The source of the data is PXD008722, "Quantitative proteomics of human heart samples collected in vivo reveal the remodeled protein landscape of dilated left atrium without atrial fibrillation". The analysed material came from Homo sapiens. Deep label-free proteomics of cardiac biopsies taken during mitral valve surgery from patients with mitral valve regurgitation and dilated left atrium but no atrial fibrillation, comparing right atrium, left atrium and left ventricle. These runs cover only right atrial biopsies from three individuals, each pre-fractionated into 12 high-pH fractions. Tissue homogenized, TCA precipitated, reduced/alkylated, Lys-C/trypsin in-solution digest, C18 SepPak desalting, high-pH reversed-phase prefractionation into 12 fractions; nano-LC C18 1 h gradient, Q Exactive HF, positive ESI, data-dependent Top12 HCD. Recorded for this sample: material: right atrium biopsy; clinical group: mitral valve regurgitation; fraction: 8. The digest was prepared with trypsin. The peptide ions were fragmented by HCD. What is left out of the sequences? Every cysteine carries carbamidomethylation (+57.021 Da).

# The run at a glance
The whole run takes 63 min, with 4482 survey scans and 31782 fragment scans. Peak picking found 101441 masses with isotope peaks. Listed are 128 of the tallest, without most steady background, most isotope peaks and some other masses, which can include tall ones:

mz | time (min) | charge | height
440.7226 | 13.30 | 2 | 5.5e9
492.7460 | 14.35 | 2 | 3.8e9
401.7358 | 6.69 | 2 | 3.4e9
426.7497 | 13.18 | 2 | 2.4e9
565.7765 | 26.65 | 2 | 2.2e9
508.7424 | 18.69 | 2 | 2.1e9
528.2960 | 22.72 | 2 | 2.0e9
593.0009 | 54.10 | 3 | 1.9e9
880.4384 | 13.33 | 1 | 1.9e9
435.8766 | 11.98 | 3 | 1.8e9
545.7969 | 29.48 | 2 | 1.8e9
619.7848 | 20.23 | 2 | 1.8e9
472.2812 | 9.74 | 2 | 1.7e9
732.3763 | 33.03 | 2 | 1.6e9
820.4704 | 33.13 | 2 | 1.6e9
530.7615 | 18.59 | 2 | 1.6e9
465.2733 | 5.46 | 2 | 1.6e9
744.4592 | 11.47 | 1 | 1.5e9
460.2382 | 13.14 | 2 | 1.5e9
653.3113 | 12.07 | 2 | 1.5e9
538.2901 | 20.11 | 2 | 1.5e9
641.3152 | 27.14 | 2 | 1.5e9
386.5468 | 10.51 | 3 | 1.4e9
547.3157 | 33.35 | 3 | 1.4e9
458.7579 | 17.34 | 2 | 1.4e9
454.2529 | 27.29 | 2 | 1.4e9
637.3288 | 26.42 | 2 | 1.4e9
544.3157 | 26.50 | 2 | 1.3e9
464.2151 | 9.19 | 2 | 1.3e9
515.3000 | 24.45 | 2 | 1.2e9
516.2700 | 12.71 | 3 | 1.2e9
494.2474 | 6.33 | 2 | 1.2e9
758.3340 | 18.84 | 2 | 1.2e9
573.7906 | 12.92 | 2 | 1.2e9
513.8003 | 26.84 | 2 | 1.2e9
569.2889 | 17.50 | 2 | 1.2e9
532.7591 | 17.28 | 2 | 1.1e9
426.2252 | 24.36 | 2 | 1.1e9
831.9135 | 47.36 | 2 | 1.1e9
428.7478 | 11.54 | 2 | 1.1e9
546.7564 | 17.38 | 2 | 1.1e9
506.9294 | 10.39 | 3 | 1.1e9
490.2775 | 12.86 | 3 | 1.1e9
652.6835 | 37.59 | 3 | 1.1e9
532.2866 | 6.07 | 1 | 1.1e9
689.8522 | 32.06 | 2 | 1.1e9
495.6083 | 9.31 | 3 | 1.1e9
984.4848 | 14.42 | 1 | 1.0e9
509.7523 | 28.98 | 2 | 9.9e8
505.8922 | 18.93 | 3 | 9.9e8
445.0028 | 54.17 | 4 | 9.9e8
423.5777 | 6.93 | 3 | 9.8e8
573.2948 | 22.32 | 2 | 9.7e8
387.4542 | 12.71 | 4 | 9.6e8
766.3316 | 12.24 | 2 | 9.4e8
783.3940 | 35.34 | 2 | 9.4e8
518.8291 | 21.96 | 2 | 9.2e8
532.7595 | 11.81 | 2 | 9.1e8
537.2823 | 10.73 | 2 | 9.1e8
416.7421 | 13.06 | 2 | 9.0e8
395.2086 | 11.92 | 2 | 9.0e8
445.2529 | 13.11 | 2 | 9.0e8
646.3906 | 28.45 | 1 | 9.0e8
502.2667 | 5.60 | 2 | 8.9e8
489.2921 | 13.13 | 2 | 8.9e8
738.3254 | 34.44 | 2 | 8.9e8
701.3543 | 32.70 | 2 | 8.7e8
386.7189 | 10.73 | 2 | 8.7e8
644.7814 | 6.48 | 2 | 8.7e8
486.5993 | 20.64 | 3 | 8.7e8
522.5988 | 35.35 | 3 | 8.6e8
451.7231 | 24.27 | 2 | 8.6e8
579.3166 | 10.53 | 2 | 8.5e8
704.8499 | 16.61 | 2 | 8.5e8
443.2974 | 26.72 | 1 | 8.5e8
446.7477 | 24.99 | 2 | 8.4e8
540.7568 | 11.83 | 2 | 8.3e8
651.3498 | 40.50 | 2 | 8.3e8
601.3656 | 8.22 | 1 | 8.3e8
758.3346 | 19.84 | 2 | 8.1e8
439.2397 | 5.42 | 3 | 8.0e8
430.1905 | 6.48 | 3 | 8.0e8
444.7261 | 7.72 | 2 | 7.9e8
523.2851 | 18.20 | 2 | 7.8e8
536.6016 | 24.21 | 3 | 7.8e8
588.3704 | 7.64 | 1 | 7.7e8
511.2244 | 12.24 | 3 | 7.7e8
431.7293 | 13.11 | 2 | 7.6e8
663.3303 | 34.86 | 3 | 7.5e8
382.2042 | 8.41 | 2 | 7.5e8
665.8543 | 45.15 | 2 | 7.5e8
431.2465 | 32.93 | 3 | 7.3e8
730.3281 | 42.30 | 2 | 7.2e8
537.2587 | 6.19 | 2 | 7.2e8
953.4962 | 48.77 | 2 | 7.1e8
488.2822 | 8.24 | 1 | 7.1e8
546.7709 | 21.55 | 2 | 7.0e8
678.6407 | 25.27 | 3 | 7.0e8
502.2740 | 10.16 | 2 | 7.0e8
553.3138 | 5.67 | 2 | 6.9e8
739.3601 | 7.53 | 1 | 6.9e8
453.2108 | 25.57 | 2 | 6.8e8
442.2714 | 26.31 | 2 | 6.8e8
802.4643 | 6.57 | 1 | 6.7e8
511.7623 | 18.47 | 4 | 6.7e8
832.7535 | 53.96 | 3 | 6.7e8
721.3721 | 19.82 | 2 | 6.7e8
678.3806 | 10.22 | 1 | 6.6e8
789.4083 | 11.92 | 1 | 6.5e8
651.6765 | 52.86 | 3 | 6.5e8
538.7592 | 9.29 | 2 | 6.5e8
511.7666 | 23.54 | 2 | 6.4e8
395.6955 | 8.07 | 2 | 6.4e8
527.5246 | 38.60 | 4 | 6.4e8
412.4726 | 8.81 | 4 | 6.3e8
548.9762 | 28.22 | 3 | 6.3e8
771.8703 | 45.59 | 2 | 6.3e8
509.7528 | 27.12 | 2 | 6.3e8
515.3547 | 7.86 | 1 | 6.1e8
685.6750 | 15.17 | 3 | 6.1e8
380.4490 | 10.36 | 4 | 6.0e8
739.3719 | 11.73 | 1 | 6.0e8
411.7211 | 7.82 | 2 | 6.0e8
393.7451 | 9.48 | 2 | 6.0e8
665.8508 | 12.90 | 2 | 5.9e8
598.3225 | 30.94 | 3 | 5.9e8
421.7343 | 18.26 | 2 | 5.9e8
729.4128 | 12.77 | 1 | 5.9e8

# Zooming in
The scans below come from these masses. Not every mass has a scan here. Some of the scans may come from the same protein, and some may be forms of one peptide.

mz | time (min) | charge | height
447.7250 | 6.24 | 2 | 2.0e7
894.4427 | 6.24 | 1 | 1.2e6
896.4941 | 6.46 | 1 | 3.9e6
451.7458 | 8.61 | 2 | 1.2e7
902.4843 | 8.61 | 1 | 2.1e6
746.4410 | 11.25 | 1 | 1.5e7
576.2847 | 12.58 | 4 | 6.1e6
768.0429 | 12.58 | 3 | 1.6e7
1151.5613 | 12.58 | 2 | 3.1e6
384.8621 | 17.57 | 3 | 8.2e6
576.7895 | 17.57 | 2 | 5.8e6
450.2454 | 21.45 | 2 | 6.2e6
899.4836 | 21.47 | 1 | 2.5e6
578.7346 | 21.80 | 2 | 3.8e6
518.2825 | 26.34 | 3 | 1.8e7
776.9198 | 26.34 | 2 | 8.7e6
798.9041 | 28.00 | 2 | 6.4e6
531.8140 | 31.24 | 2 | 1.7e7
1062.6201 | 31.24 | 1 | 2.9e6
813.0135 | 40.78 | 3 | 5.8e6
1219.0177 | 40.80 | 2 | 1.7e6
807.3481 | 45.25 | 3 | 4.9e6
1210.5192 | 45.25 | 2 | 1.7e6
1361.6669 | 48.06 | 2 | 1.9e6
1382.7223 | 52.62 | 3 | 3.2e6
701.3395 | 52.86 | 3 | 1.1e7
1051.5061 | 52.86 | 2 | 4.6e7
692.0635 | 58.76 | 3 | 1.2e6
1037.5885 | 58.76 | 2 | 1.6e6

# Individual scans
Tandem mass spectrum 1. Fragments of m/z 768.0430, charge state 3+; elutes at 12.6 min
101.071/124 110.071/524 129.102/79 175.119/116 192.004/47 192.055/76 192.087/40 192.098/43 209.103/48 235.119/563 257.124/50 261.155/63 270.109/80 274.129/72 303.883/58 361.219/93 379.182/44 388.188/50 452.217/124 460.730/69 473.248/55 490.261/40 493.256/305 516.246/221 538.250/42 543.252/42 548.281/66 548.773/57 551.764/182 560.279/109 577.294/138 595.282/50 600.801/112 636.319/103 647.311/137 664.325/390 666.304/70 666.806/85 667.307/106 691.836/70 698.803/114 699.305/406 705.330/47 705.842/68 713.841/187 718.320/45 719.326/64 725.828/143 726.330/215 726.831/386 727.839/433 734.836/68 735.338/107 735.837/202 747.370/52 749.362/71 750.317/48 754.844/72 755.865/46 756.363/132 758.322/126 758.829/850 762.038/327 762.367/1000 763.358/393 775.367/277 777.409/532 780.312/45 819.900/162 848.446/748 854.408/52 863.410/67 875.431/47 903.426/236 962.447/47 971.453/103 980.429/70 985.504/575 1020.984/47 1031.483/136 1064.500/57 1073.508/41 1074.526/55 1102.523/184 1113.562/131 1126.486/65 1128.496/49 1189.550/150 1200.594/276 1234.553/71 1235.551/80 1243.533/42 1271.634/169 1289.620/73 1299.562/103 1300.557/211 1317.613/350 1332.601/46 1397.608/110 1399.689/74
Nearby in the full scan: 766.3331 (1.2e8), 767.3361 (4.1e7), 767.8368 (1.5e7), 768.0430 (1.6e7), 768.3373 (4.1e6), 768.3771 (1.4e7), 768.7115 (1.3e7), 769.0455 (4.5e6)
Peaks accounted for:
ion	m/z
y1 +R	175.12
y3 +VS	361.22
y4 +E	490.26
y5 +S	577.29
y6 +S	664.33
y7 +L	777.41
y8 +A	848.45
y9 +H	985.50
y9²⁺	493.26
y10 +Q	1113.56
y11 +S	1200.59
y11²⁺	600.80
y12 +A	1271.63
y12²⁺	636.32
y13 +Q	1399.69
y21²⁺	1073.51
b5	473.25
b6 +S	560.28
b7 +S	647.31
b8 +Q	775.37
b8²⁺	388.19
b9 +Q	903.43
b9²⁺	452.22
b10 +Q	1031.48
b10²⁺	516.25
b11 +A	1102.52
b11²⁺	551.76
b12 +S	1189.55
b12²⁺	595.28
b13 +Q	1317.61
b14²⁺ +H	727.84
b15²⁺ +A	763.36
b16²⁺ +L	819.90
b17²⁺ +S	863.41
b19²⁺ +SE	971.45
b20²⁺ +V	1020.98
b21²⁺ +S	1064.50
y10-H2O²⁺	548.28
y10-NH3²⁺	548.77
y13-NH3²⁺	691.84
y14-NH3²⁺	755.87
b6-NH3	543.25
b8-H2O²⁺	379.18
b14-NH3²⁺	719.33
b15-NH3²⁺	754.84
b17-H2O²⁺	854.41
b19-H2O²⁺	962.45
a8	747.37
a9	875.43
a11	1074.53
a13	1289.62
parent-H2O³⁺	762.04
parent-NH3³⁺	762.37
int. HA	209.10
int. QQ	257.12
immonium Q	101.07
immonium H	110.07
Sequence: RASASSSQQQASQHALSSEVSR - 99%

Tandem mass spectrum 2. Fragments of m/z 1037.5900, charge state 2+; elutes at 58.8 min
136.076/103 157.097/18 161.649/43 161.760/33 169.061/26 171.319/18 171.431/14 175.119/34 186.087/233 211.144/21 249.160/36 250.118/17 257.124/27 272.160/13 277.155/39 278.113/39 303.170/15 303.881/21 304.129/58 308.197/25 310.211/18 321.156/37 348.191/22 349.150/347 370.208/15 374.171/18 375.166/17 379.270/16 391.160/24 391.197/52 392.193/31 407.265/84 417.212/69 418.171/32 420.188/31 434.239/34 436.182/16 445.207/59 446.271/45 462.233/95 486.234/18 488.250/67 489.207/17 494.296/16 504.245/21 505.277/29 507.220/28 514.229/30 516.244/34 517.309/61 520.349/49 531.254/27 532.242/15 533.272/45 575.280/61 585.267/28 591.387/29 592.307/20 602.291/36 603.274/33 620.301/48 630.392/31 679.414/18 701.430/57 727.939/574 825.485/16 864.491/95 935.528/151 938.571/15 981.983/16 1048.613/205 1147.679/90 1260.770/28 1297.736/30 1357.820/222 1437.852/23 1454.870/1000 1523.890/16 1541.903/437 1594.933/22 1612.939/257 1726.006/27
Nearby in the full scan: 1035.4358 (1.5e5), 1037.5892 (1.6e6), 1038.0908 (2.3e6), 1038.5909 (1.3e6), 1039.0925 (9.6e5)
Peaks accounted for:
ion	m/z
y1 +R	175.12
y4 +GTI	446.27
y5 +A	517.31
y6 +I	630.39
y7 +A	701.43
y8 +Y	864.49
y9 +A	935.53
y10 +I	1048.61
y11 +V	1147.68
y12 +L	1260.77
y13 +P	1357.82
y13²⁺	679.41
y14 +P	1454.87
y14²⁺	727.94
y15 +S	1541.90
y16 +A	1612.94
b2 +AN	186.09
b3 +Y	349.15
b4 +L	462.23
b5 +A	533.27
b6 +S	620.30
y14-NH3	1437.85
y15-H2O	1523.89
y16-H2O	1594.93
b2-NH3	169.06
b4-NH3	445.21
b5-NH3	516.24
b6-H2O	602.29
b6-NH3	603.27
a3	321.16
a4	434.24
a5	505.28
a6	592.31
int. PL	211.14
int. YL-CO	249.16
int. NY-CO	250.12
int. LAS	272.16
int. YL	277.16
int. NY	278.11
int. PPL	308.20
int. PLV	310.21
int. YLA	348.19
int. NYL	391.20
int. PPLV	407.27
int. PPLVI	520.35
int. PPLVIA	591.39
immonium Y	136.08
Sequence: ANYLASPPLVIAYAIAGTIR - 99%

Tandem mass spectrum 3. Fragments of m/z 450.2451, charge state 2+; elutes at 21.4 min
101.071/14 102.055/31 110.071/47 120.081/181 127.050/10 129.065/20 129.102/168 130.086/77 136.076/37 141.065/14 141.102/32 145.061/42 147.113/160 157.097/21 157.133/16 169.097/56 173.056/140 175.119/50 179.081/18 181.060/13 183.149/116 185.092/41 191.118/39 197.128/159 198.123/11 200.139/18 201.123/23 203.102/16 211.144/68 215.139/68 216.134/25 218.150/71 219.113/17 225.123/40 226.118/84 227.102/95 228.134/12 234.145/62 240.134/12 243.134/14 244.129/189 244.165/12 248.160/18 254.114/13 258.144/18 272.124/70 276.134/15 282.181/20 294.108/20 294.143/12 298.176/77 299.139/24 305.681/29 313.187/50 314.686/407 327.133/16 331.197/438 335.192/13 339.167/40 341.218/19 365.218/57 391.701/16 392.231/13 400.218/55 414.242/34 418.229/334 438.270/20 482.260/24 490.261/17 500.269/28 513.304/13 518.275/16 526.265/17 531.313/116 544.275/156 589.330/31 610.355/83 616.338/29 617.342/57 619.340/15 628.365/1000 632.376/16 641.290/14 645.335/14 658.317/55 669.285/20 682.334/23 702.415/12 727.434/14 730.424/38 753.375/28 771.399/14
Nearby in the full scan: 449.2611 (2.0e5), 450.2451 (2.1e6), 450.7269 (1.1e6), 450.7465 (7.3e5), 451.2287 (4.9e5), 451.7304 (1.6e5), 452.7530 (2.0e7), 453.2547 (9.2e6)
Peaks accounted for:
ion	m/z
y1 +K	147.11
y2 +S	234.15
y3 +P	331.20
y4 +S	418.23
y5 +L	531.31
y6 +P	628.37
y6²⁺	314.69
y7 +V	727.43
b2 +N(deam)G	173.06
b3 +V	272.12
b5 +PL	482.26
b8 +SPS	753.38
y1-H2O	129.10
y1-NH3	130.09
y2-H2O	216.13
y3-H2O	313.19
y4-H2O	400.22
y5-H2O	513.30
y6-H2O	610.36
y6-H2O²⁺	305.68
b3-H2O	254.11
a2	145.06
a3	244.13
int. GV	157.10
int. PL-CO	183.15
int. SP	185.09
int. VP	197.13
int. LS	201.12
int. PL	211.14
int. PLS	298.18
Sequence: N(deam)GVPLSPSK - 98%

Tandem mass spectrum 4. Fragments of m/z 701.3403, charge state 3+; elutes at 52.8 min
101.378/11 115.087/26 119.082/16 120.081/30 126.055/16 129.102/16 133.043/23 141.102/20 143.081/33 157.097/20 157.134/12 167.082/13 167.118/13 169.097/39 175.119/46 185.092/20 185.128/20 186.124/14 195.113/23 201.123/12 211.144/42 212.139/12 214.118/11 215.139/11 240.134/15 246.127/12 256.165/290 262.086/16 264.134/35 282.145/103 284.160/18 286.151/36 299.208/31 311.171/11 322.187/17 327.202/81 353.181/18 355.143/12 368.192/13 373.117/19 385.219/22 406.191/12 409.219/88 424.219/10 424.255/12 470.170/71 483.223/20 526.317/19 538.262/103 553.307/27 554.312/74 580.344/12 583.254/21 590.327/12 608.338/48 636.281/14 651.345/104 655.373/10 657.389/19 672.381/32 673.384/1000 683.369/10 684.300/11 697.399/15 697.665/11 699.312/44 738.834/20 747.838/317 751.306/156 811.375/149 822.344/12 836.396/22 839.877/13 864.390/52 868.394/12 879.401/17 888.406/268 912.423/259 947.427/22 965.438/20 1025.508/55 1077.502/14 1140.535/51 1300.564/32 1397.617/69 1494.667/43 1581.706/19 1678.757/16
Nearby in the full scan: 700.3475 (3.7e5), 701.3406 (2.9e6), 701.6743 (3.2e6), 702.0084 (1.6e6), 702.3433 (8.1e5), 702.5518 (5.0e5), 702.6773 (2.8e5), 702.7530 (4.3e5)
Peaks accounted for:
ion	m/z
y1 +R	175.12
y2 +F	322.19
y3 +S	409.22
y4 +E	538.26
y5 +L	651.35
y6 +C	811.38
y6²⁺	406.19
y7 +T	912.42
y8 +I	1025.51
y9 +D	1140.54
y10 +C	1300.56
y11 +P	1397.62
y11²⁺	699.31
y12 +P	1494.67
y12²⁺	747.84
y13 +S	1581.71
y14 +P	1678.76
y14²⁺	839.88
y15²⁺ +P	888.41
b2 +AA	143.08
b3 +I	256.17
b4 +A	327.20
b5 +P	424.26
b7 +PS	608.34
b11	1077.50
y12-H2O²⁺	738.83
y15-H2O²⁺	879.40
b7-H2O	590.33
a2	115.09
a4	299.21
a7	580.34
int. AP-CO	141.10
int. PS-CO	157.10
int. AI-CO	157.13
int. PS-H2O	167.08
int. PP-CO	167.12
int. AP	169.10
int. PS	185.09
int. AI	185.13
int. PP	195.11
int. IT	215.14
int. TC	262.09
int. PPS-H2O	264.13
int. PPS	282.15
int. APPS	353.18
int. PPC	355.14
int. PCD	373.12
int. PPCD	470.17
int. PPCDI	583.25
int. PPSPPC	636.28
int. PPCDIT	684.30
immonium F	120.08
immonium C(cam)	133.04
Sequence: AAIAPPSPPCDITCLESFR - 99%

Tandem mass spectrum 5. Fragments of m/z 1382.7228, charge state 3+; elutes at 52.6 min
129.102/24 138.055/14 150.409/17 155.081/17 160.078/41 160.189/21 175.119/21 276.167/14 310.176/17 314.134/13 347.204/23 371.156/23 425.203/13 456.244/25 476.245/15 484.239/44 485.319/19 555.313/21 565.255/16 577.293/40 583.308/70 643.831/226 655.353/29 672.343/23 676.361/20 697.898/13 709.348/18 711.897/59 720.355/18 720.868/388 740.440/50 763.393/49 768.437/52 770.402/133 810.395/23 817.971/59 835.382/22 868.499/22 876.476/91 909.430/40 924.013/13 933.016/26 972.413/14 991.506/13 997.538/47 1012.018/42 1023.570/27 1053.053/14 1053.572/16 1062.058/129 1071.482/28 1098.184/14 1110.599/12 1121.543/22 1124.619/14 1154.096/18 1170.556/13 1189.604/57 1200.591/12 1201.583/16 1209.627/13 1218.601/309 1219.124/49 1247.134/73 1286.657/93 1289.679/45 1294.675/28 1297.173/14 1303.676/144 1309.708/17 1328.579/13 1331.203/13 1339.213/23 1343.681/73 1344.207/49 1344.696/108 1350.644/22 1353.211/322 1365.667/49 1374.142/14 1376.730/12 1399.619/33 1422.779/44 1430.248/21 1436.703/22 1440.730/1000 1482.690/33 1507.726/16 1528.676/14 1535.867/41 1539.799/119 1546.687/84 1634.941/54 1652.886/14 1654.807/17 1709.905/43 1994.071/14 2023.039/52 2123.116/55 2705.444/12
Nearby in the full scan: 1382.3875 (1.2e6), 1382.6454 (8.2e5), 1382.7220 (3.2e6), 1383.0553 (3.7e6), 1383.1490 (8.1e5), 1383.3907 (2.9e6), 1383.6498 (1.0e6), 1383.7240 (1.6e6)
Peaks accounted for:
ion	m/z
y1 +R	175.12
y2 +T	276.17
y3 +A	347.20
y4 +E	476.25
y5 +T	577.29
y6 +V	676.36
y7 +S	763.39
y8 +L	876.48
y9 +D	991.51
y11 +PT	1189.60
y12 +P	1286.66
y12²⁺	643.83
y13 +G	1343.68
y13²⁺	672.34
y14 +P	1440.73
y14²⁺	720.87
y15 +V	1539.80
y15²⁺	770.40
y16 +I	1652.89
y17 +G	1709.91
y20 +PSE	2023.04
y20²⁺	1012.02
b4	485.32
b7 +PSA	740.44
b9 +PW	1023.57
b10 +T	1124.62
b12 +GQ	1309.71
b12²⁺	655.35
b13 +I	1422.78
b13²⁺	711.90
b14 +I	1535.87
b14²⁺	768.44
b15 +V	1634.94
b15²⁺	817.97
b16²⁺ +T	868.50
b17²⁺ +E	933.02
b18 +E	1994.07
b18²⁺	997.54
b19 +E	2123.12
b19²⁺	1062.06
b21²⁺ +PS	1154.10
b23²⁺ +EG	1247.13
b24²⁺ +I	1303.68
b25²⁺ +V	1353.21
b27²⁺ +PG	1430.25
b17-H2O²⁺	924.01
b19-H2O²⁺	1053.05
b22-H2O²⁺	1209.63
b24-H2O²⁺	1294.68
b25-H2O²⁺	1344.21
b25-NH3²⁺	1344.70
int. PG	155.08
int. EPS	314.13
int. PSEG	371.16
int. PSEGI	484.24
int. PSEGIV	583.31
Sequence: LKSRPSAPWTGQIIVTEEEPSEGIVPGPPTDLSVTEATR via the M+1 peak - 99%

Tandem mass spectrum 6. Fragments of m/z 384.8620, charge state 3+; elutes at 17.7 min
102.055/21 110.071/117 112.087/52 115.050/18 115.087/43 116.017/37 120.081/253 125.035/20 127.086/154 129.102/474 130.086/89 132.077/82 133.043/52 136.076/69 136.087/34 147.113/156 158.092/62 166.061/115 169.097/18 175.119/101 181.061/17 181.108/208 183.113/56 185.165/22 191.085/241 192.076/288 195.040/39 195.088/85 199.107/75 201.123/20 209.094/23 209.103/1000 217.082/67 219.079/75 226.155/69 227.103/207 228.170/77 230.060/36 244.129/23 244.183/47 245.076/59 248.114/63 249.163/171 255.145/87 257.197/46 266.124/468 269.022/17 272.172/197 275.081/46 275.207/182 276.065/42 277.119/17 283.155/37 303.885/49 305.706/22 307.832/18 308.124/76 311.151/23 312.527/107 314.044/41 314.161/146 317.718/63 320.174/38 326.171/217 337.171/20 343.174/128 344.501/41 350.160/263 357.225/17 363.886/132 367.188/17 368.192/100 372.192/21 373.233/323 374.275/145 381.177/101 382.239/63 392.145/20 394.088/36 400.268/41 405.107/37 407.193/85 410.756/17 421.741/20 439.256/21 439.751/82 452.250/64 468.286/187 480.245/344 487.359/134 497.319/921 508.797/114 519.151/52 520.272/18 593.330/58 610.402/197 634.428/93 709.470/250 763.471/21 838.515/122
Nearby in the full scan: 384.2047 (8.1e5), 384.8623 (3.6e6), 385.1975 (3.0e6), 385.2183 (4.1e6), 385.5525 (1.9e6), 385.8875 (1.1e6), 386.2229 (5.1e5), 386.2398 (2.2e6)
Peaks accounted for:
ion	m/z
y1 +K	147.11
y2 +K	275.21
y3 +V	374.28
y4 +L	487.36
y4²⁺	244.18
y5 +F	634.43
y5²⁺	317.72
y6 +E	763.47
y6²⁺	382.24
y7²⁺ +D	439.75
b2 +NC	275.08
b4 +DE	519.15
y1-H2O	129.10
y1-NH3	130.09
y2-H2O	257.20
y6-H2O²⁺	373.23
immonium E	102.06
immonium F	120.08
immonium C(cam)	133.04
Sequence: NCDEFLVKK - 99%

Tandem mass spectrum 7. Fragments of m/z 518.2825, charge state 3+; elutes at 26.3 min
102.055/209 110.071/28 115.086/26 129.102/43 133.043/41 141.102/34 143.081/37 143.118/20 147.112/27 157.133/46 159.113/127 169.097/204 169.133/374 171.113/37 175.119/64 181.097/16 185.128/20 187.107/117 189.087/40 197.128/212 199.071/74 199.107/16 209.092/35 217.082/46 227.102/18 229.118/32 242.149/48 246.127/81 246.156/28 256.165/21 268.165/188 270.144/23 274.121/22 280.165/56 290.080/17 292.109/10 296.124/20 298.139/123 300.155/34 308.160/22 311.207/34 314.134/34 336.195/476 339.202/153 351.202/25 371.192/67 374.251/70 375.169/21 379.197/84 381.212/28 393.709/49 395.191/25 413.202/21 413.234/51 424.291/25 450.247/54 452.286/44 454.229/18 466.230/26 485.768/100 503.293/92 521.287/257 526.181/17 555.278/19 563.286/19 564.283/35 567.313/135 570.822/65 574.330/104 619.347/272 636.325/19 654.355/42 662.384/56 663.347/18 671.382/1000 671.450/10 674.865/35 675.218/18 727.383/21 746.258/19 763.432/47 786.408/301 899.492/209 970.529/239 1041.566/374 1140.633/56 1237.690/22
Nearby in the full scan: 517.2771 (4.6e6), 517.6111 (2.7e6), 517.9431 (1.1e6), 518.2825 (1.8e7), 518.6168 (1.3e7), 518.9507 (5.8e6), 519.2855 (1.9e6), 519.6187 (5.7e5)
Peaks accounted for:
ion	m/z
y1 +R	175.12
y2 +A	246.16
y3 +K	374.25
y4 +E	503.29
y5 +A	574.33
y6 +P	671.38
y6²⁺	336.20
y7 +D	786.41
y7²⁺	393.71
y8 +L	899.49
y8²⁺	450.25
y9 +A	970.53
y9²⁺	485.77
y10 +A	1041.57
y10²⁺	521.29
y11 +V	1140.63
y11²⁺	570.82
y12 +P	1237.69
y12²⁺	619.35
y12³⁺	413.23
y14²⁺ +SE	727.38
b2 +VS	187.11
b4 +EP	413.20
y13-H2O²⁺	674.87
b2-H2O	169.10
b3-H2O	298.14
b4-H2O	395.19
a2	159.11
int. AA-CO	115.09
int. AA	143.08
int. VA-CO	143.12
int. AL-CO	157.13
int. PV-CO	169.13
int. VA	171.11
int. AL	185.13
int. SE-CO	189.09
int. PV	197.13
int. SE-H2O	199.07
int. EP-CO	199.11
int. EP-H2O	209.09
int. SE	217.08
int. EP	227.10
int. LD	229.12
int. VAA	242.15
int. AAL	256.17
int. PVA	268.17
int. SEP-H2O	296.12
int. ALD	300.16
int. SEP	314.13
int. PVAA	339.20
int. AALD	371.19
int. PVAAL	452.29
int. PVAALD	567.31
immonium E	102.06
Sequence: VSEPVAALDPAEKAR - 99%

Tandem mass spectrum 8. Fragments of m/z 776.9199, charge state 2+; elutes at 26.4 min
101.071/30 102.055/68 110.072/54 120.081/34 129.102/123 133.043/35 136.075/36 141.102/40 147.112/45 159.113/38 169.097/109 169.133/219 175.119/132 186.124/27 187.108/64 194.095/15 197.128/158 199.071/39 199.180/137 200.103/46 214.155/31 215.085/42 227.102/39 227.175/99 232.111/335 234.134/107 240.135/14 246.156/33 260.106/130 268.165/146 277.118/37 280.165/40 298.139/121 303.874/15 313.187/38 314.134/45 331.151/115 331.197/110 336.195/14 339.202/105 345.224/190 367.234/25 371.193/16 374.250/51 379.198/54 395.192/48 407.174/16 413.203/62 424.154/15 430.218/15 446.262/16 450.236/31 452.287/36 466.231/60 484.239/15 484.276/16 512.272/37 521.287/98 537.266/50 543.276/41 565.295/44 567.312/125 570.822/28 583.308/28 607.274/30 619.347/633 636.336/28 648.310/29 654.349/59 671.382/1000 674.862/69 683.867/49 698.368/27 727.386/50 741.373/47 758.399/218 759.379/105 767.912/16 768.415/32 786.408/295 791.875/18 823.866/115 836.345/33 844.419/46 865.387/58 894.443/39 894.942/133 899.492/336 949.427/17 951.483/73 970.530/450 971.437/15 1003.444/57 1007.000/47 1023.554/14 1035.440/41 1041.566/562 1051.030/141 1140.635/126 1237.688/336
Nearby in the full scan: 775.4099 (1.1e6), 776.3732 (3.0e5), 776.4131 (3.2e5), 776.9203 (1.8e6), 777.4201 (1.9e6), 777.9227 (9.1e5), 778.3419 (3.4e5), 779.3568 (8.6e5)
The same neutral mass as scan 7, at another charge and at about the same time. Recurring here: that scan's y9, y10, y10²⁺, y11, y11²⁺, y12, y12²⁺ and y14²⁺.
Peaks accounted for:
ion	m/z
y1 +R	175.12
y2 +A	246.16
y3 +K	374.25
y6 +PAE	671.38
y7 +D	786.41
y8 +L	899.49
y9 +A	970.53
y10 +A	1041.57
y10²⁺	521.29
y11 +V	1140.64
y11²⁺	570.82
y12 +P	1237.69
y12²⁺	619.35
y13²⁺ +E	683.87
y14²⁺ +S	727.39
b2 +VS	187.11
b4 +EP	413.20
b5 +V	512.27
b6 +A	583.31
b7 +A	654.35
y10-H2O	1023.55
y13-H2O²⁺	674.86
b2-H2O	169.10
b3-H2O	298.14
b4-H2O	395.19
b6-H2O	565.30
b7-H2O	636.34
a2	159.11
a5	484.28
parent-H2O²⁺	767.91
int. PV-CO	169.13
int. PV	197.13
int. EP	227.10
int. PVA	268.17
int. SEP	314.13
int. PVAA	339.20
int. AALD	371.19
int. PVAAL	452.29
int. PVAALD	567.31
immonium E	102.06
Sequence: VSEPVAALDPAEKAR - 99%

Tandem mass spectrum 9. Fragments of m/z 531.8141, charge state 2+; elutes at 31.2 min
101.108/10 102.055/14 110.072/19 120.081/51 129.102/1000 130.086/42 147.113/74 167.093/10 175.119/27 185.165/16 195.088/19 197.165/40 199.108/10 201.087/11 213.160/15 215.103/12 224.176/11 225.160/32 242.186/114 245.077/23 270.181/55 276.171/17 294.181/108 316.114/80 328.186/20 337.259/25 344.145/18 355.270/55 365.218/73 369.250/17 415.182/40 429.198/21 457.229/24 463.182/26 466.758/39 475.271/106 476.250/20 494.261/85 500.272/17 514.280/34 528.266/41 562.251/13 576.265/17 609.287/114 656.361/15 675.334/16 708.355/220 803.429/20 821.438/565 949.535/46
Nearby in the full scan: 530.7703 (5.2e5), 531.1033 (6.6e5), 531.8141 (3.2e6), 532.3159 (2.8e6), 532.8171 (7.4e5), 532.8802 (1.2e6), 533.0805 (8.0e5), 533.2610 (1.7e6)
Peaks accounted for:
ion	m/z
y1 +K	147.11
y2 +F	294.18
y3 +A	365.22
y4 +E	494.26
y5 +D	609.29
y6 +V	708.36
y7 +L	821.44
y8 +K	949.54
y8²⁺	475.27
b2 +LK	242.19
b3 +L	355.27
y1-H2O	129.10
y1-NH3	130.09
y2-H2O	276.17
y4-H2O	476.25
y7-H2O	803.43
y8-NH3²⁺	466.76
b2-H2O	224.18
b2-NH3	225.16
b3-H2O	337.26
int. LV-CO	185.17
int. EA	201.09
int. LV	213.16
int. VD	215.10
int. DE	245.08
int. DEA	316.11
int. LVD	328.19
int. VDE	344.15
int. VDEA	415.18
int. LVDE	457.23
int. DEAF	463.18
immonium K	101.11
immonium E	102.06
immonium F	120.08
Sequence: LKLVDEAFK - 99%

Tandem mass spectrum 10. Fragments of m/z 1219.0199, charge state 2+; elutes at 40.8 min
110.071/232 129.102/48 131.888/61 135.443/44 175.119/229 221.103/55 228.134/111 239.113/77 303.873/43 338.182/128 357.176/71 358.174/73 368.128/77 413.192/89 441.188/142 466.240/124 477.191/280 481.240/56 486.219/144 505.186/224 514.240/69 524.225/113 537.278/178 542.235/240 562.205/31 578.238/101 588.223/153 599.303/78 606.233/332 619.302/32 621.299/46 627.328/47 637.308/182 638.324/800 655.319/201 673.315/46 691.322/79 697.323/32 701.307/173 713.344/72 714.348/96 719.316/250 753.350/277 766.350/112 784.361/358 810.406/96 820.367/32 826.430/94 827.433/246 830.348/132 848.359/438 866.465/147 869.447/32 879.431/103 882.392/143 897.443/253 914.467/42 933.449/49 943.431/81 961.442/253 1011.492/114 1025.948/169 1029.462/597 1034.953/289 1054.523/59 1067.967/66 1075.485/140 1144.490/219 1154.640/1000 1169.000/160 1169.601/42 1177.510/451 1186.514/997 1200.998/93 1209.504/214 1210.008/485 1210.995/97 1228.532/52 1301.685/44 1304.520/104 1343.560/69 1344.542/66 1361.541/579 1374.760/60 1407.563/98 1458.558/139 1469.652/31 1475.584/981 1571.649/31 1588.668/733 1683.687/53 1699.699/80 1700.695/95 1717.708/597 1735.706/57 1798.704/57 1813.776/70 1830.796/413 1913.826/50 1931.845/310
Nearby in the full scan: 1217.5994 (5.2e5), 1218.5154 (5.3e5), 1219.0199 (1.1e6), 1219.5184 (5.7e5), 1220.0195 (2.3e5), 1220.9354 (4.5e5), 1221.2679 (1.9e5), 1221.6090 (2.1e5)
Peaks accounted for:
ion	m/z
y1 +R	175.12
y2 +Y	338.18
y3 +Q	466.24
y4 +A	537.28
y5 +T	638.32
y6 +D	753.35
y7 +E	882.39
y8 +F	1029.46
y9 +D	1144.49
y10 +C	1304.52
y11 +G	1361.54
y12 +N	1475.58
y13 +I	1588.67
y14 +E	1717.71
y15 +L	1830.80
y16 +T	1931.85
y17²⁺ +H	1034.95
b3 +YGM(ox)	368.13
b4 +H	505.19
b5 +T	606.23
b6 +L	719.32
b7 +E	848.36
b8 +I	961.44
b9 +N	1075.49
b12 +GCD	1407.56
b14 +FE	1683.69
b15 +D	1798.70
y5-NH3	621.30
y12-NH3	1458.56
y13-NH3	1571.65
y14-H2O	1699.70
y14-NH3	1700.70
y15-NH3	1813.78
y16-H2O	1913.83
y17-H2O²⁺	1025.95
b4-CH4SO	441.19
b5-CH4SO	542.24
b5-H2O	588.22
b6-CH4SO	655.32
b6-H2O	701.31
b7-CH4SO	784.36
b7-H2O	830.35
b8-CH4SO	897.44
b8-H2O	943.43
b9-CH4SO	1011.49
b11-CH4SO	1228.53
b12-CH4SO	1343.56
a4	477.19
a5	578.24
a6	691.32
a7	820.37
a8	933.45
parent-CH4SO²⁺	1186.51
parent-H2O²⁺	1209.50
parent-NH3²⁺	1210.01
int. HT-H2O	221.10
int. IN	228.13
int. HT	239.11
int. EIN	357.18
int. HTLE	481.24
immonium H	110.07
Sequence: YGM(ox)HTLEINGCDFEDTAQYR via the M+1 peak - 99%

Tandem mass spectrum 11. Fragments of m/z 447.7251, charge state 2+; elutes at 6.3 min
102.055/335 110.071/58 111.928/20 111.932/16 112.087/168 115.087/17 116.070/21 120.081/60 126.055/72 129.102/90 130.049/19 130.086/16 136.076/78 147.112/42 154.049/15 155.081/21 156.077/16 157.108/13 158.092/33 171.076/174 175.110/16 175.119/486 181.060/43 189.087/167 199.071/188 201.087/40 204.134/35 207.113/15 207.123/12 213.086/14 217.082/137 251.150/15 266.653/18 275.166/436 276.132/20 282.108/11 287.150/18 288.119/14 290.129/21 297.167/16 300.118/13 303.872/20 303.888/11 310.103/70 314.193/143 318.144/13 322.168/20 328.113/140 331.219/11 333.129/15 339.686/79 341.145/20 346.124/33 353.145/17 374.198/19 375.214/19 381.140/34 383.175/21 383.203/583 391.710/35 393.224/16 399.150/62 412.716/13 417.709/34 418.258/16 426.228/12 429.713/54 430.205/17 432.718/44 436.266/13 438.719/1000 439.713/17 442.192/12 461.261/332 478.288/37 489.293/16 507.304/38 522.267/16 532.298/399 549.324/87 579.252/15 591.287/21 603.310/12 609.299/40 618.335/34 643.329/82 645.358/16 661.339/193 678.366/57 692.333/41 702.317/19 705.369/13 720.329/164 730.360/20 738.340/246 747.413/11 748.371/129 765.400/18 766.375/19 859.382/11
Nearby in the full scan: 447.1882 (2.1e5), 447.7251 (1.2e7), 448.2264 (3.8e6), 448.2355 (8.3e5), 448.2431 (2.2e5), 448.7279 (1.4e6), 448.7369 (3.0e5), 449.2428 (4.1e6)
Peaks accounted for:
ion	m/z
y1 +R	175.12
y2 +R	331.22
y3 +F	478.29
y4 +A	549.32
y4²⁺	275.17
y5 +E	678.37
y5²⁺	339.69
y6 +S	765.40
y6²⁺	383.20
b2 +ES	217.08
b3 +E	346.12
b6 +AFR	720.33
y1-H2O	157.11
y1-NH3	158.09
y2-NH3	314.19
y3-NH3	461.26
y4-NH3	532.30
y4-NH3²⁺	266.65
y5-NH3	661.34
y6-NH3	748.37
y6-H2O²⁺	374.20
b2-H2O	199.07
b3-H2O	328.11
b4-H2O	399.15
b6-H2O	702.32
a1	102.06
a2	189.09
a6	692.33
parent-H2O²⁺	438.72
int. EA	201.09
int. SEA	288.12
int. AFR	375.21
immonium R-NH3	112.09
immonium F	120.08
Sequence: ESEAFRR - 99%

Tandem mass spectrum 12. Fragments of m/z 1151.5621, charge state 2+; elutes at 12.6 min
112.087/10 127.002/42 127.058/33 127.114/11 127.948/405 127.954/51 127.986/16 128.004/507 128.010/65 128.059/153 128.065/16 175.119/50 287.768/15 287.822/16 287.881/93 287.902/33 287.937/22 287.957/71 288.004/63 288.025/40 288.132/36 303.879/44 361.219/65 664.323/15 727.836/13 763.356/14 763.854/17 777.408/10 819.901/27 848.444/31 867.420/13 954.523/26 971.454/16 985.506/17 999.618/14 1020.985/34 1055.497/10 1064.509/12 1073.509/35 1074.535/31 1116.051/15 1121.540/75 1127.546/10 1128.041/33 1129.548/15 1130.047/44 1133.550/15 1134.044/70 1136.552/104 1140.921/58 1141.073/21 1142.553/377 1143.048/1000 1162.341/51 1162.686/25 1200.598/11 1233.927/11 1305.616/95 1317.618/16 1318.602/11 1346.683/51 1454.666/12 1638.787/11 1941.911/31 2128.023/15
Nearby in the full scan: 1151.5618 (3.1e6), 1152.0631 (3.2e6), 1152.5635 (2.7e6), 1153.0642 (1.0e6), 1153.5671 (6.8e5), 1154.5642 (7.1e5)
The same neutral mass as scan 1, in a different charge state and at about the same time. Shared peaks include that scan's y1, y3, y6, y7, y8, y9, y11 and y21²⁺.
Peaks accounted for:
ion	m/z
y1 +R	175.12
y3 +VS	361.22
y6 +SSE	664.32
y7 +L	777.41
y8 +A	848.44
y9 +H	985.51
y11 +SQ	1200.60
y21²⁺	1073.51
b13	1317.62
b14 +H	1454.67
b14²⁺	727.84
b15²⁺ +A	763.36
b16 +L	1638.79
b16²⁺	819.90
b19 +SSE	1941.91
b19²⁺	971.45
b20²⁺ +V	1020.99
b21 +S	2128.02
b21²⁺	1064.51
b21-H2O²⁺	1055.50
parent-H2O²⁺	1142.55
parent-NH3²⁺	1143.05
immonium R-NH3	112.09
b15²⁺+i	763.85
Sequence: RASASSSQQQASQHALSSEVSR - 90%

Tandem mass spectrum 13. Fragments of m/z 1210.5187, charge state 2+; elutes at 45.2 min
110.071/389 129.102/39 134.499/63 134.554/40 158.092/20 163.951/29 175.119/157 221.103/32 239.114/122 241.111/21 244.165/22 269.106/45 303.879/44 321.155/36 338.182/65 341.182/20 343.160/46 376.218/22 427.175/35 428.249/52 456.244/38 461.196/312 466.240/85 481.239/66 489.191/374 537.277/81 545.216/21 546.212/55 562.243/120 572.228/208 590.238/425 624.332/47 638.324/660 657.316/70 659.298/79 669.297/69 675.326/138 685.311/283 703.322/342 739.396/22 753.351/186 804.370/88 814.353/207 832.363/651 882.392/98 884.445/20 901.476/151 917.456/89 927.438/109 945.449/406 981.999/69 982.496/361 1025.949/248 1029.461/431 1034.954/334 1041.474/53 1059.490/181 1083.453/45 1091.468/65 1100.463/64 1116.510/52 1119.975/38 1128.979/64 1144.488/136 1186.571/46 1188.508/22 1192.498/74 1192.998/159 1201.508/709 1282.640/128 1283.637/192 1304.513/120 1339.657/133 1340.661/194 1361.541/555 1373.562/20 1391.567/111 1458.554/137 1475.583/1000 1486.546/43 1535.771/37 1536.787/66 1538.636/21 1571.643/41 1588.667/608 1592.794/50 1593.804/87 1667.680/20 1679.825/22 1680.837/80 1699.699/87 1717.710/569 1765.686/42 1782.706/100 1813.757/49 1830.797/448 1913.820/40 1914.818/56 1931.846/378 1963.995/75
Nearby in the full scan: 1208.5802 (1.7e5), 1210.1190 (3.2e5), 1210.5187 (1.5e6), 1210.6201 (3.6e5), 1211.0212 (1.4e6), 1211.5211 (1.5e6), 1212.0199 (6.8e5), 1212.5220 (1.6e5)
Peaks accounted for:
ion	m/z
y1 +R	175.12
y2 +Y	338.18
y3 +Q	466.24
y4 +A	537.28
y5 +T	638.32
y6 +D	753.35
y7 +E	882.39
y8 +F	1029.46
y9 +D	1144.49
y10 +C	1304.51
y11 +G	1361.54
y12 +N	1475.58
y13 +I	1588.67
y14 +E	1717.71
y15 +L	1830.80
y16 +T	1931.85
y17²⁺ +H	1034.95
y18²⁺ +M	1100.46
y19²⁺ +G	1128.98
b4	489.19
b5 +T	590.24
b6 +L	703.32
b7 +E	832.36
b8 +I	945.45
b9 +N	1059.49
b10 +G	1116.51
b12 +CD	1391.57
b13 +F	1538.64
b14 +E	1667.68
b15 +D	1782.71
y1-NH3	158.09
y2-NH3	321.16
y12-NH3	1458.55
y13-NH3	1571.64
y14-H2O	1699.70
y15-NH3	1813.76
y16-H2O	1913.82
y16-NH3	1914.82
y17-H2O²⁺	1025.95
y18-H2O²⁺	1091.47
y19-H2O²⁺	1119.98
b5-H2O	572.23
b6-H2O	685.31
b7-H2O	814.35
b8-H2O	927.44
b9-H2O	1041.47
b12-H2O	1373.56
b15-NH3	1765.69
a4	461.20
a5	562.24
a6	675.33
a7	804.37
a8	917.46
parent-H2O²⁺	1201.51
int. HT-H2O	221.10
int. HT	239.11
int. MH-CO	241.11
int. MH	269.11
int. GMHT	427.18
int. HTLE	481.24
immonium H	110.07
Sequence: YGMHTLEINGCDFEDTAQYR - 99%

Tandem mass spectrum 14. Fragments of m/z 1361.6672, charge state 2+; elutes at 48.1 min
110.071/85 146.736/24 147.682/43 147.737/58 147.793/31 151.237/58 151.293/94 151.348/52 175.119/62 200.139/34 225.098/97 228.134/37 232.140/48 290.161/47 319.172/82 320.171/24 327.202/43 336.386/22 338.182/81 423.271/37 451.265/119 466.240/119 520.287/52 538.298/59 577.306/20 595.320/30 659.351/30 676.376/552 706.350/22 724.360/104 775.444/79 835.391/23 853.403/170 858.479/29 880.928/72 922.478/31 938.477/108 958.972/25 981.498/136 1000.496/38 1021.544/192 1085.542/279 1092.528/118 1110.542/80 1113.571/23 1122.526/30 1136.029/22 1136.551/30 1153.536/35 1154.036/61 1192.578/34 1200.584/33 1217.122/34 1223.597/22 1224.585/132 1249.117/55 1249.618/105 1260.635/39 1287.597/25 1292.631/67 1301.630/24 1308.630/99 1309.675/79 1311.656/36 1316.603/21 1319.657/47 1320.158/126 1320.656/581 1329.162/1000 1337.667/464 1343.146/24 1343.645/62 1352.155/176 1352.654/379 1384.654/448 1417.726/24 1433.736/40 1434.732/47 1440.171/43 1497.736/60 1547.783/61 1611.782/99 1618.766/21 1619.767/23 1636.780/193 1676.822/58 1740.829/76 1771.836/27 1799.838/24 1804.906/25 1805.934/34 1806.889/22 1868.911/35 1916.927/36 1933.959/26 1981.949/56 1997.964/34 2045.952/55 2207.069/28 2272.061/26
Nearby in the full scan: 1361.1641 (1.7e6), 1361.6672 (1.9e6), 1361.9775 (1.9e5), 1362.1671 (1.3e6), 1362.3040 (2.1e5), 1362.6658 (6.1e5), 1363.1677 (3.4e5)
Peaks accounted for:
ion	m/z
y1 +R	175.12
y2 +G	232.14
y3 +S	319.17
y4 +F	466.24
y6 +PI	676.38
y7 +V	775.44
y8 +M(ox)	922.48
y9 +Y	1085.54
y11 +SD	1287.60
y12 +P	1384.65
y13 +L	1497.74
y14 +N	1611.78
y15 +E	1740.83
y16 +K	1868.91
y17 +E	1997.96
y20²⁺ +SGE	1136.03
y21²⁺ +L	1192.58
y22²⁺ +L	1249.12
y23²⁺ +S	1292.63
b2 +HS	225.10
b3 +L	338.18
b4 +L	451.27
b5 +S	538.30
b6 +G	595.32
b7 +E	724.36
b8 +E	853.40
b9 +K	981.50
b10 +E	1110.54
b11 +N	1224.59
b12 +L	1337.67
b13 +P	1434.73
b15 +SD	1636.78
b16 +Y	1799.84
b18 +M(ox)V	2045.95
y6-NH3	659.35
y8-CH4SO	858.48
y9-CH4SO	1021.54
y11-CH4SO	1223.60
y12-CH4SO	1320.66
y13-CH4SO	1433.74
y14-CH4SO	1547.78
y15-CH4SO	1676.82
y17-CH4SO	1933.96
y20-CH4SO	2207.07
y22-CH4SO²⁺	1217.12
y23-CH4SO²⁺	1260.64
b3-H2O	320.17
b5-H2O	520.29
b6-H2O	577.31
b7-H2O	706.35
b8-H2O	835.39
b12-H2O	1319.66
b15-H2O	1618.77
b18-CH4SO	1981.95
a4	423.27
a12	1309.68
a16	1771.84
parent-CH4SO²⁺	1329.16
parent-H2O²⁺	1352.16
parent-NH3²⁺	1352.65
int. NL-CO	200.14
int. NL	228.13
immonium H	110.07
y22²⁺+i	1249.62
b15-H2O+i	1619.77
Sequence: HSLLSGEEKENLPSDYM(ox)VPIFSGR via the M+1 peak - 99%

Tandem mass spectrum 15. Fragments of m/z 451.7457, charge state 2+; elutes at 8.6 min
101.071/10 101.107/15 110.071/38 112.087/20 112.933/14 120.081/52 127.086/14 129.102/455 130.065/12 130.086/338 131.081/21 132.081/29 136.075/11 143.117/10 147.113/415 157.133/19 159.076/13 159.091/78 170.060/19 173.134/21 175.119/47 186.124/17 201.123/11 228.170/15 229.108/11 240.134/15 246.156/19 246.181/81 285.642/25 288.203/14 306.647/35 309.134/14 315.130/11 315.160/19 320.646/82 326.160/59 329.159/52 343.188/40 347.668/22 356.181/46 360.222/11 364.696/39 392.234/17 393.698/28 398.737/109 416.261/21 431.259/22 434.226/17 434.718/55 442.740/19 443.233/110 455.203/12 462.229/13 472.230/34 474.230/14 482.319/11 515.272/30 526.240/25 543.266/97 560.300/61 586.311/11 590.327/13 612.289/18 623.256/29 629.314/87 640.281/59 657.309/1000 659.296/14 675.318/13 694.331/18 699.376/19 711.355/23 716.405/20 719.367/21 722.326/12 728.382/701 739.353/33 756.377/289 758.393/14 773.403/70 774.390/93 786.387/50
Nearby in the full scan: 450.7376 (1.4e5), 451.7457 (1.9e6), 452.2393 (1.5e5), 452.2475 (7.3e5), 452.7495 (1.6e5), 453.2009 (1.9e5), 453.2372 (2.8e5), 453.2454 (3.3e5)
Peaks accounted for:
ion	m/z
y1 +K	147.11
y2 +V	246.18
y3 +N	360.22
y4 +A	431.26
y5 +E	560.30
y6 +R	716.41
b2 +WR	343.19
b3 +E	472.23
b4 +A	543.27
b5 +N	657.31
b5²⁺	329.16
b6 +V	756.38
y1-H2O	129.10
y1-NH3	130.09
y2-H2O	228.17
y6-NH3	699.38
b2-NH3	326.16
b3-NH3	455.20
b4-NH3	526.24
b5-NH3	640.28
b5-NH3²⁺	320.65
b6-NH3	739.35
a4	515.27
a5	629.31
a6	728.38
parent-H2O²⁺	442.74
parent-NH3²⁺	443.23
int. EAN	315.13
immonium K	101.11
immonium R-NH3	112.09
immonium W	159.09
Sequence: WREANVK - 99%

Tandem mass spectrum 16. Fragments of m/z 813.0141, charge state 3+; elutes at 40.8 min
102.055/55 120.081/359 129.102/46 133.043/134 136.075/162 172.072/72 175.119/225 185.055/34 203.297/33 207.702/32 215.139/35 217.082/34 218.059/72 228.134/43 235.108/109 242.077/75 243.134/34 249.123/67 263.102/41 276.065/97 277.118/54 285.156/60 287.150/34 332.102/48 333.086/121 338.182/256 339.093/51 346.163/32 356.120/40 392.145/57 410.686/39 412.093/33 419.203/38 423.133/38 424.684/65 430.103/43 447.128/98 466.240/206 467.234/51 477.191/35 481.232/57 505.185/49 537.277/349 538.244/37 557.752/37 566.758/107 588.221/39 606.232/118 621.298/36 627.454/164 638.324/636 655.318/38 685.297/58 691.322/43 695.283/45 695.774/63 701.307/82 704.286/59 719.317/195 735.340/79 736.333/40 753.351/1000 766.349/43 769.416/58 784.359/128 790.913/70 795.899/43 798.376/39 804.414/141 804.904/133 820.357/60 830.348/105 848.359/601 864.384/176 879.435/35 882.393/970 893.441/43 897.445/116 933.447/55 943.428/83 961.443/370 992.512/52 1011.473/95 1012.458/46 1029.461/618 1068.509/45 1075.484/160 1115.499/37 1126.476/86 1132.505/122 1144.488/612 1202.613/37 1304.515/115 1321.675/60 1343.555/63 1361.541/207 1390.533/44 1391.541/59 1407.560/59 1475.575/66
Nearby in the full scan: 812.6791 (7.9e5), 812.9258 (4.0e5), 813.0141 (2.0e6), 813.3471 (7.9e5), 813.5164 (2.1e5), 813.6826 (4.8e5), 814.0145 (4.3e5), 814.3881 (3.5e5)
Peaks accounted for:
ion	m/z
y1 +R	175.12
y2 +Y	338.18
y3 +Q	466.24
y4 +A	537.28
y5 +T	638.32
y6 +D	753.35
y7 +E	882.39
y8 +F	1029.46
y9 +D	1144.49
y10 +C	1304.52
y11 +G	1361.54
y12 +N	1475.58
b4	505.19
b5 +T	606.23
b6 +L	719.32
b7 +E	848.36
b7²⁺	424.68
b8 +I	961.44
b9 +N	1075.48
b9²⁺	538.24
b10 +G	1132.51
b10²⁺	566.76
b12 +CD	1407.56
b12²⁺	704.29
y5-NH3	621.30
y6-H2O	735.34
y7-H2O	864.38
y9-H2O	1126.48
b5-H2O	588.22
b6-CH4SO	655.32
b6-H2O	701.31
b7-CH4SO	784.36
b7-H2O	830.35
b8-CH4SO	897.45
b8-H2O	943.43
b10-CH4SO	1068.51
b10-H2O²⁺	557.75
b12-NH3	1390.53
b12-H2O²⁺	695.28
b12-NH3²⁺	695.77
a4	477.19
a6	691.32
a8	933.45
int. NG	172.07
int. TL	215.14
int. DT	217.08
int. GC	218.06
int. IN	228.13
int. DF-CO	235.11
int. LE	243.13
int. FE-CO	249.12
int. DF	263.10
int. CD	276.07
int. FE	277.12
int. ING	285.16
int. NGC	332.10
int. GCD	333.09
int. DFE	392.15
int. CDF	423.13
int. NGCD	447.13
immonium E	102.06
immonium F	120.08
immonium C(cam)	133.04
immonium Y	136.08
b12-NH3+i	1391.54
Sequence: YGM(ox)HTLEINGCDFEDTAQYR via the M+1 peak - 95%

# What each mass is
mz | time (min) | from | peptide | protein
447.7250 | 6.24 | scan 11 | ESEAFRR | MYOM1
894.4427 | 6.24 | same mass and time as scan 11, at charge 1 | ESEAFRR | MYOM1
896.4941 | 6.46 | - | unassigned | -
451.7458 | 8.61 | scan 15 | WREANVK | MYOM1
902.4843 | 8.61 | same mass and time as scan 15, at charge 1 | WREANVK | MYOM1
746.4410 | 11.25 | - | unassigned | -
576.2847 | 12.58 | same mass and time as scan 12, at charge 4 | RASASSSQQQASQHALSSEVSR | MYOM1
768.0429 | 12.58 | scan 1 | RASASSSQQQASQHALSSEVSR | MYOM1
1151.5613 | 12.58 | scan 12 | RASASSSQQQASQHALSSEVSR | MYOM1
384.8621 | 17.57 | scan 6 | NCDEFLVKK | ACO1
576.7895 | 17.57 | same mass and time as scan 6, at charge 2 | NCDEFLVKK | ACO1
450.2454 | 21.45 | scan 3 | N(deam)GVPLSPSK | MYOM1
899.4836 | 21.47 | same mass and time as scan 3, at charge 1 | N(deam)GVPLSPSK | MYOM1
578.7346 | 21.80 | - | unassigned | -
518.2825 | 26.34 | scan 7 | VSEPVAALDPAEKAR | MYOM1
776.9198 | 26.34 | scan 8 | VSEPVAALDPAEKAR | MYOM1
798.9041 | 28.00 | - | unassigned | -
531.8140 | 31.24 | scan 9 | LKLVDEAFK | MYOM1
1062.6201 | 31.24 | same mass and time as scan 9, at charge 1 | LKLVDEAFK | MYOM1
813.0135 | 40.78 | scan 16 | YGM(ox)HTLEINGCDFEDTAQYR via the M+1 peak | MYOM1
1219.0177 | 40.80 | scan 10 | YGM(ox)HTLEINGCDFEDTAQYR via the M+1 peak | MYOM1
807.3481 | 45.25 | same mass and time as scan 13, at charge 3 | YGMHTLEINGCDFEDTAQYR | MYOM1
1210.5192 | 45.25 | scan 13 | YGMHTLEINGCDFEDTAQYR | MYOM1
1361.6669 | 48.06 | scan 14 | HSLLSGEEKENLPSDYM(ox)VPIFSGR via the M+1 peak | MYOM1
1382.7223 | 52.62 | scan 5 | LKSRPSAPWTGQIIVTEEEPSEGIVPGPPTDLSVTEATR via the M+1 peak | MYOM1
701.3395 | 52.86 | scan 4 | AAIAPPSPPCDITCLESFR | a variant or close relative of MYOM1
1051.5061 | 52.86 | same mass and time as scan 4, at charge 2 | AAIAPPSPPCDITCLESFR | a variant or close relative of MYOM1
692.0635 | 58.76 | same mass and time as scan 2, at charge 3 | ANYLASPPLVIAYAIAGTIR | ACO1
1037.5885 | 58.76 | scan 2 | ANYLASPPLVIAYAIAGTIR | ACO1

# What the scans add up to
- Scans 1, 3, 4, 5, 7, 8, 9, 10, 11, 12, 13, 14, 15 and 16: 10 peptides of Myomesin-1 (MYOM1, P52179) or of its close relatives.
- Scans 2 and 6: 2 peptides of Cytoplasmic aconitate hydratase (ACO1, P21399). These scans cover residues 49-57 and 548-567 of its 889 residues.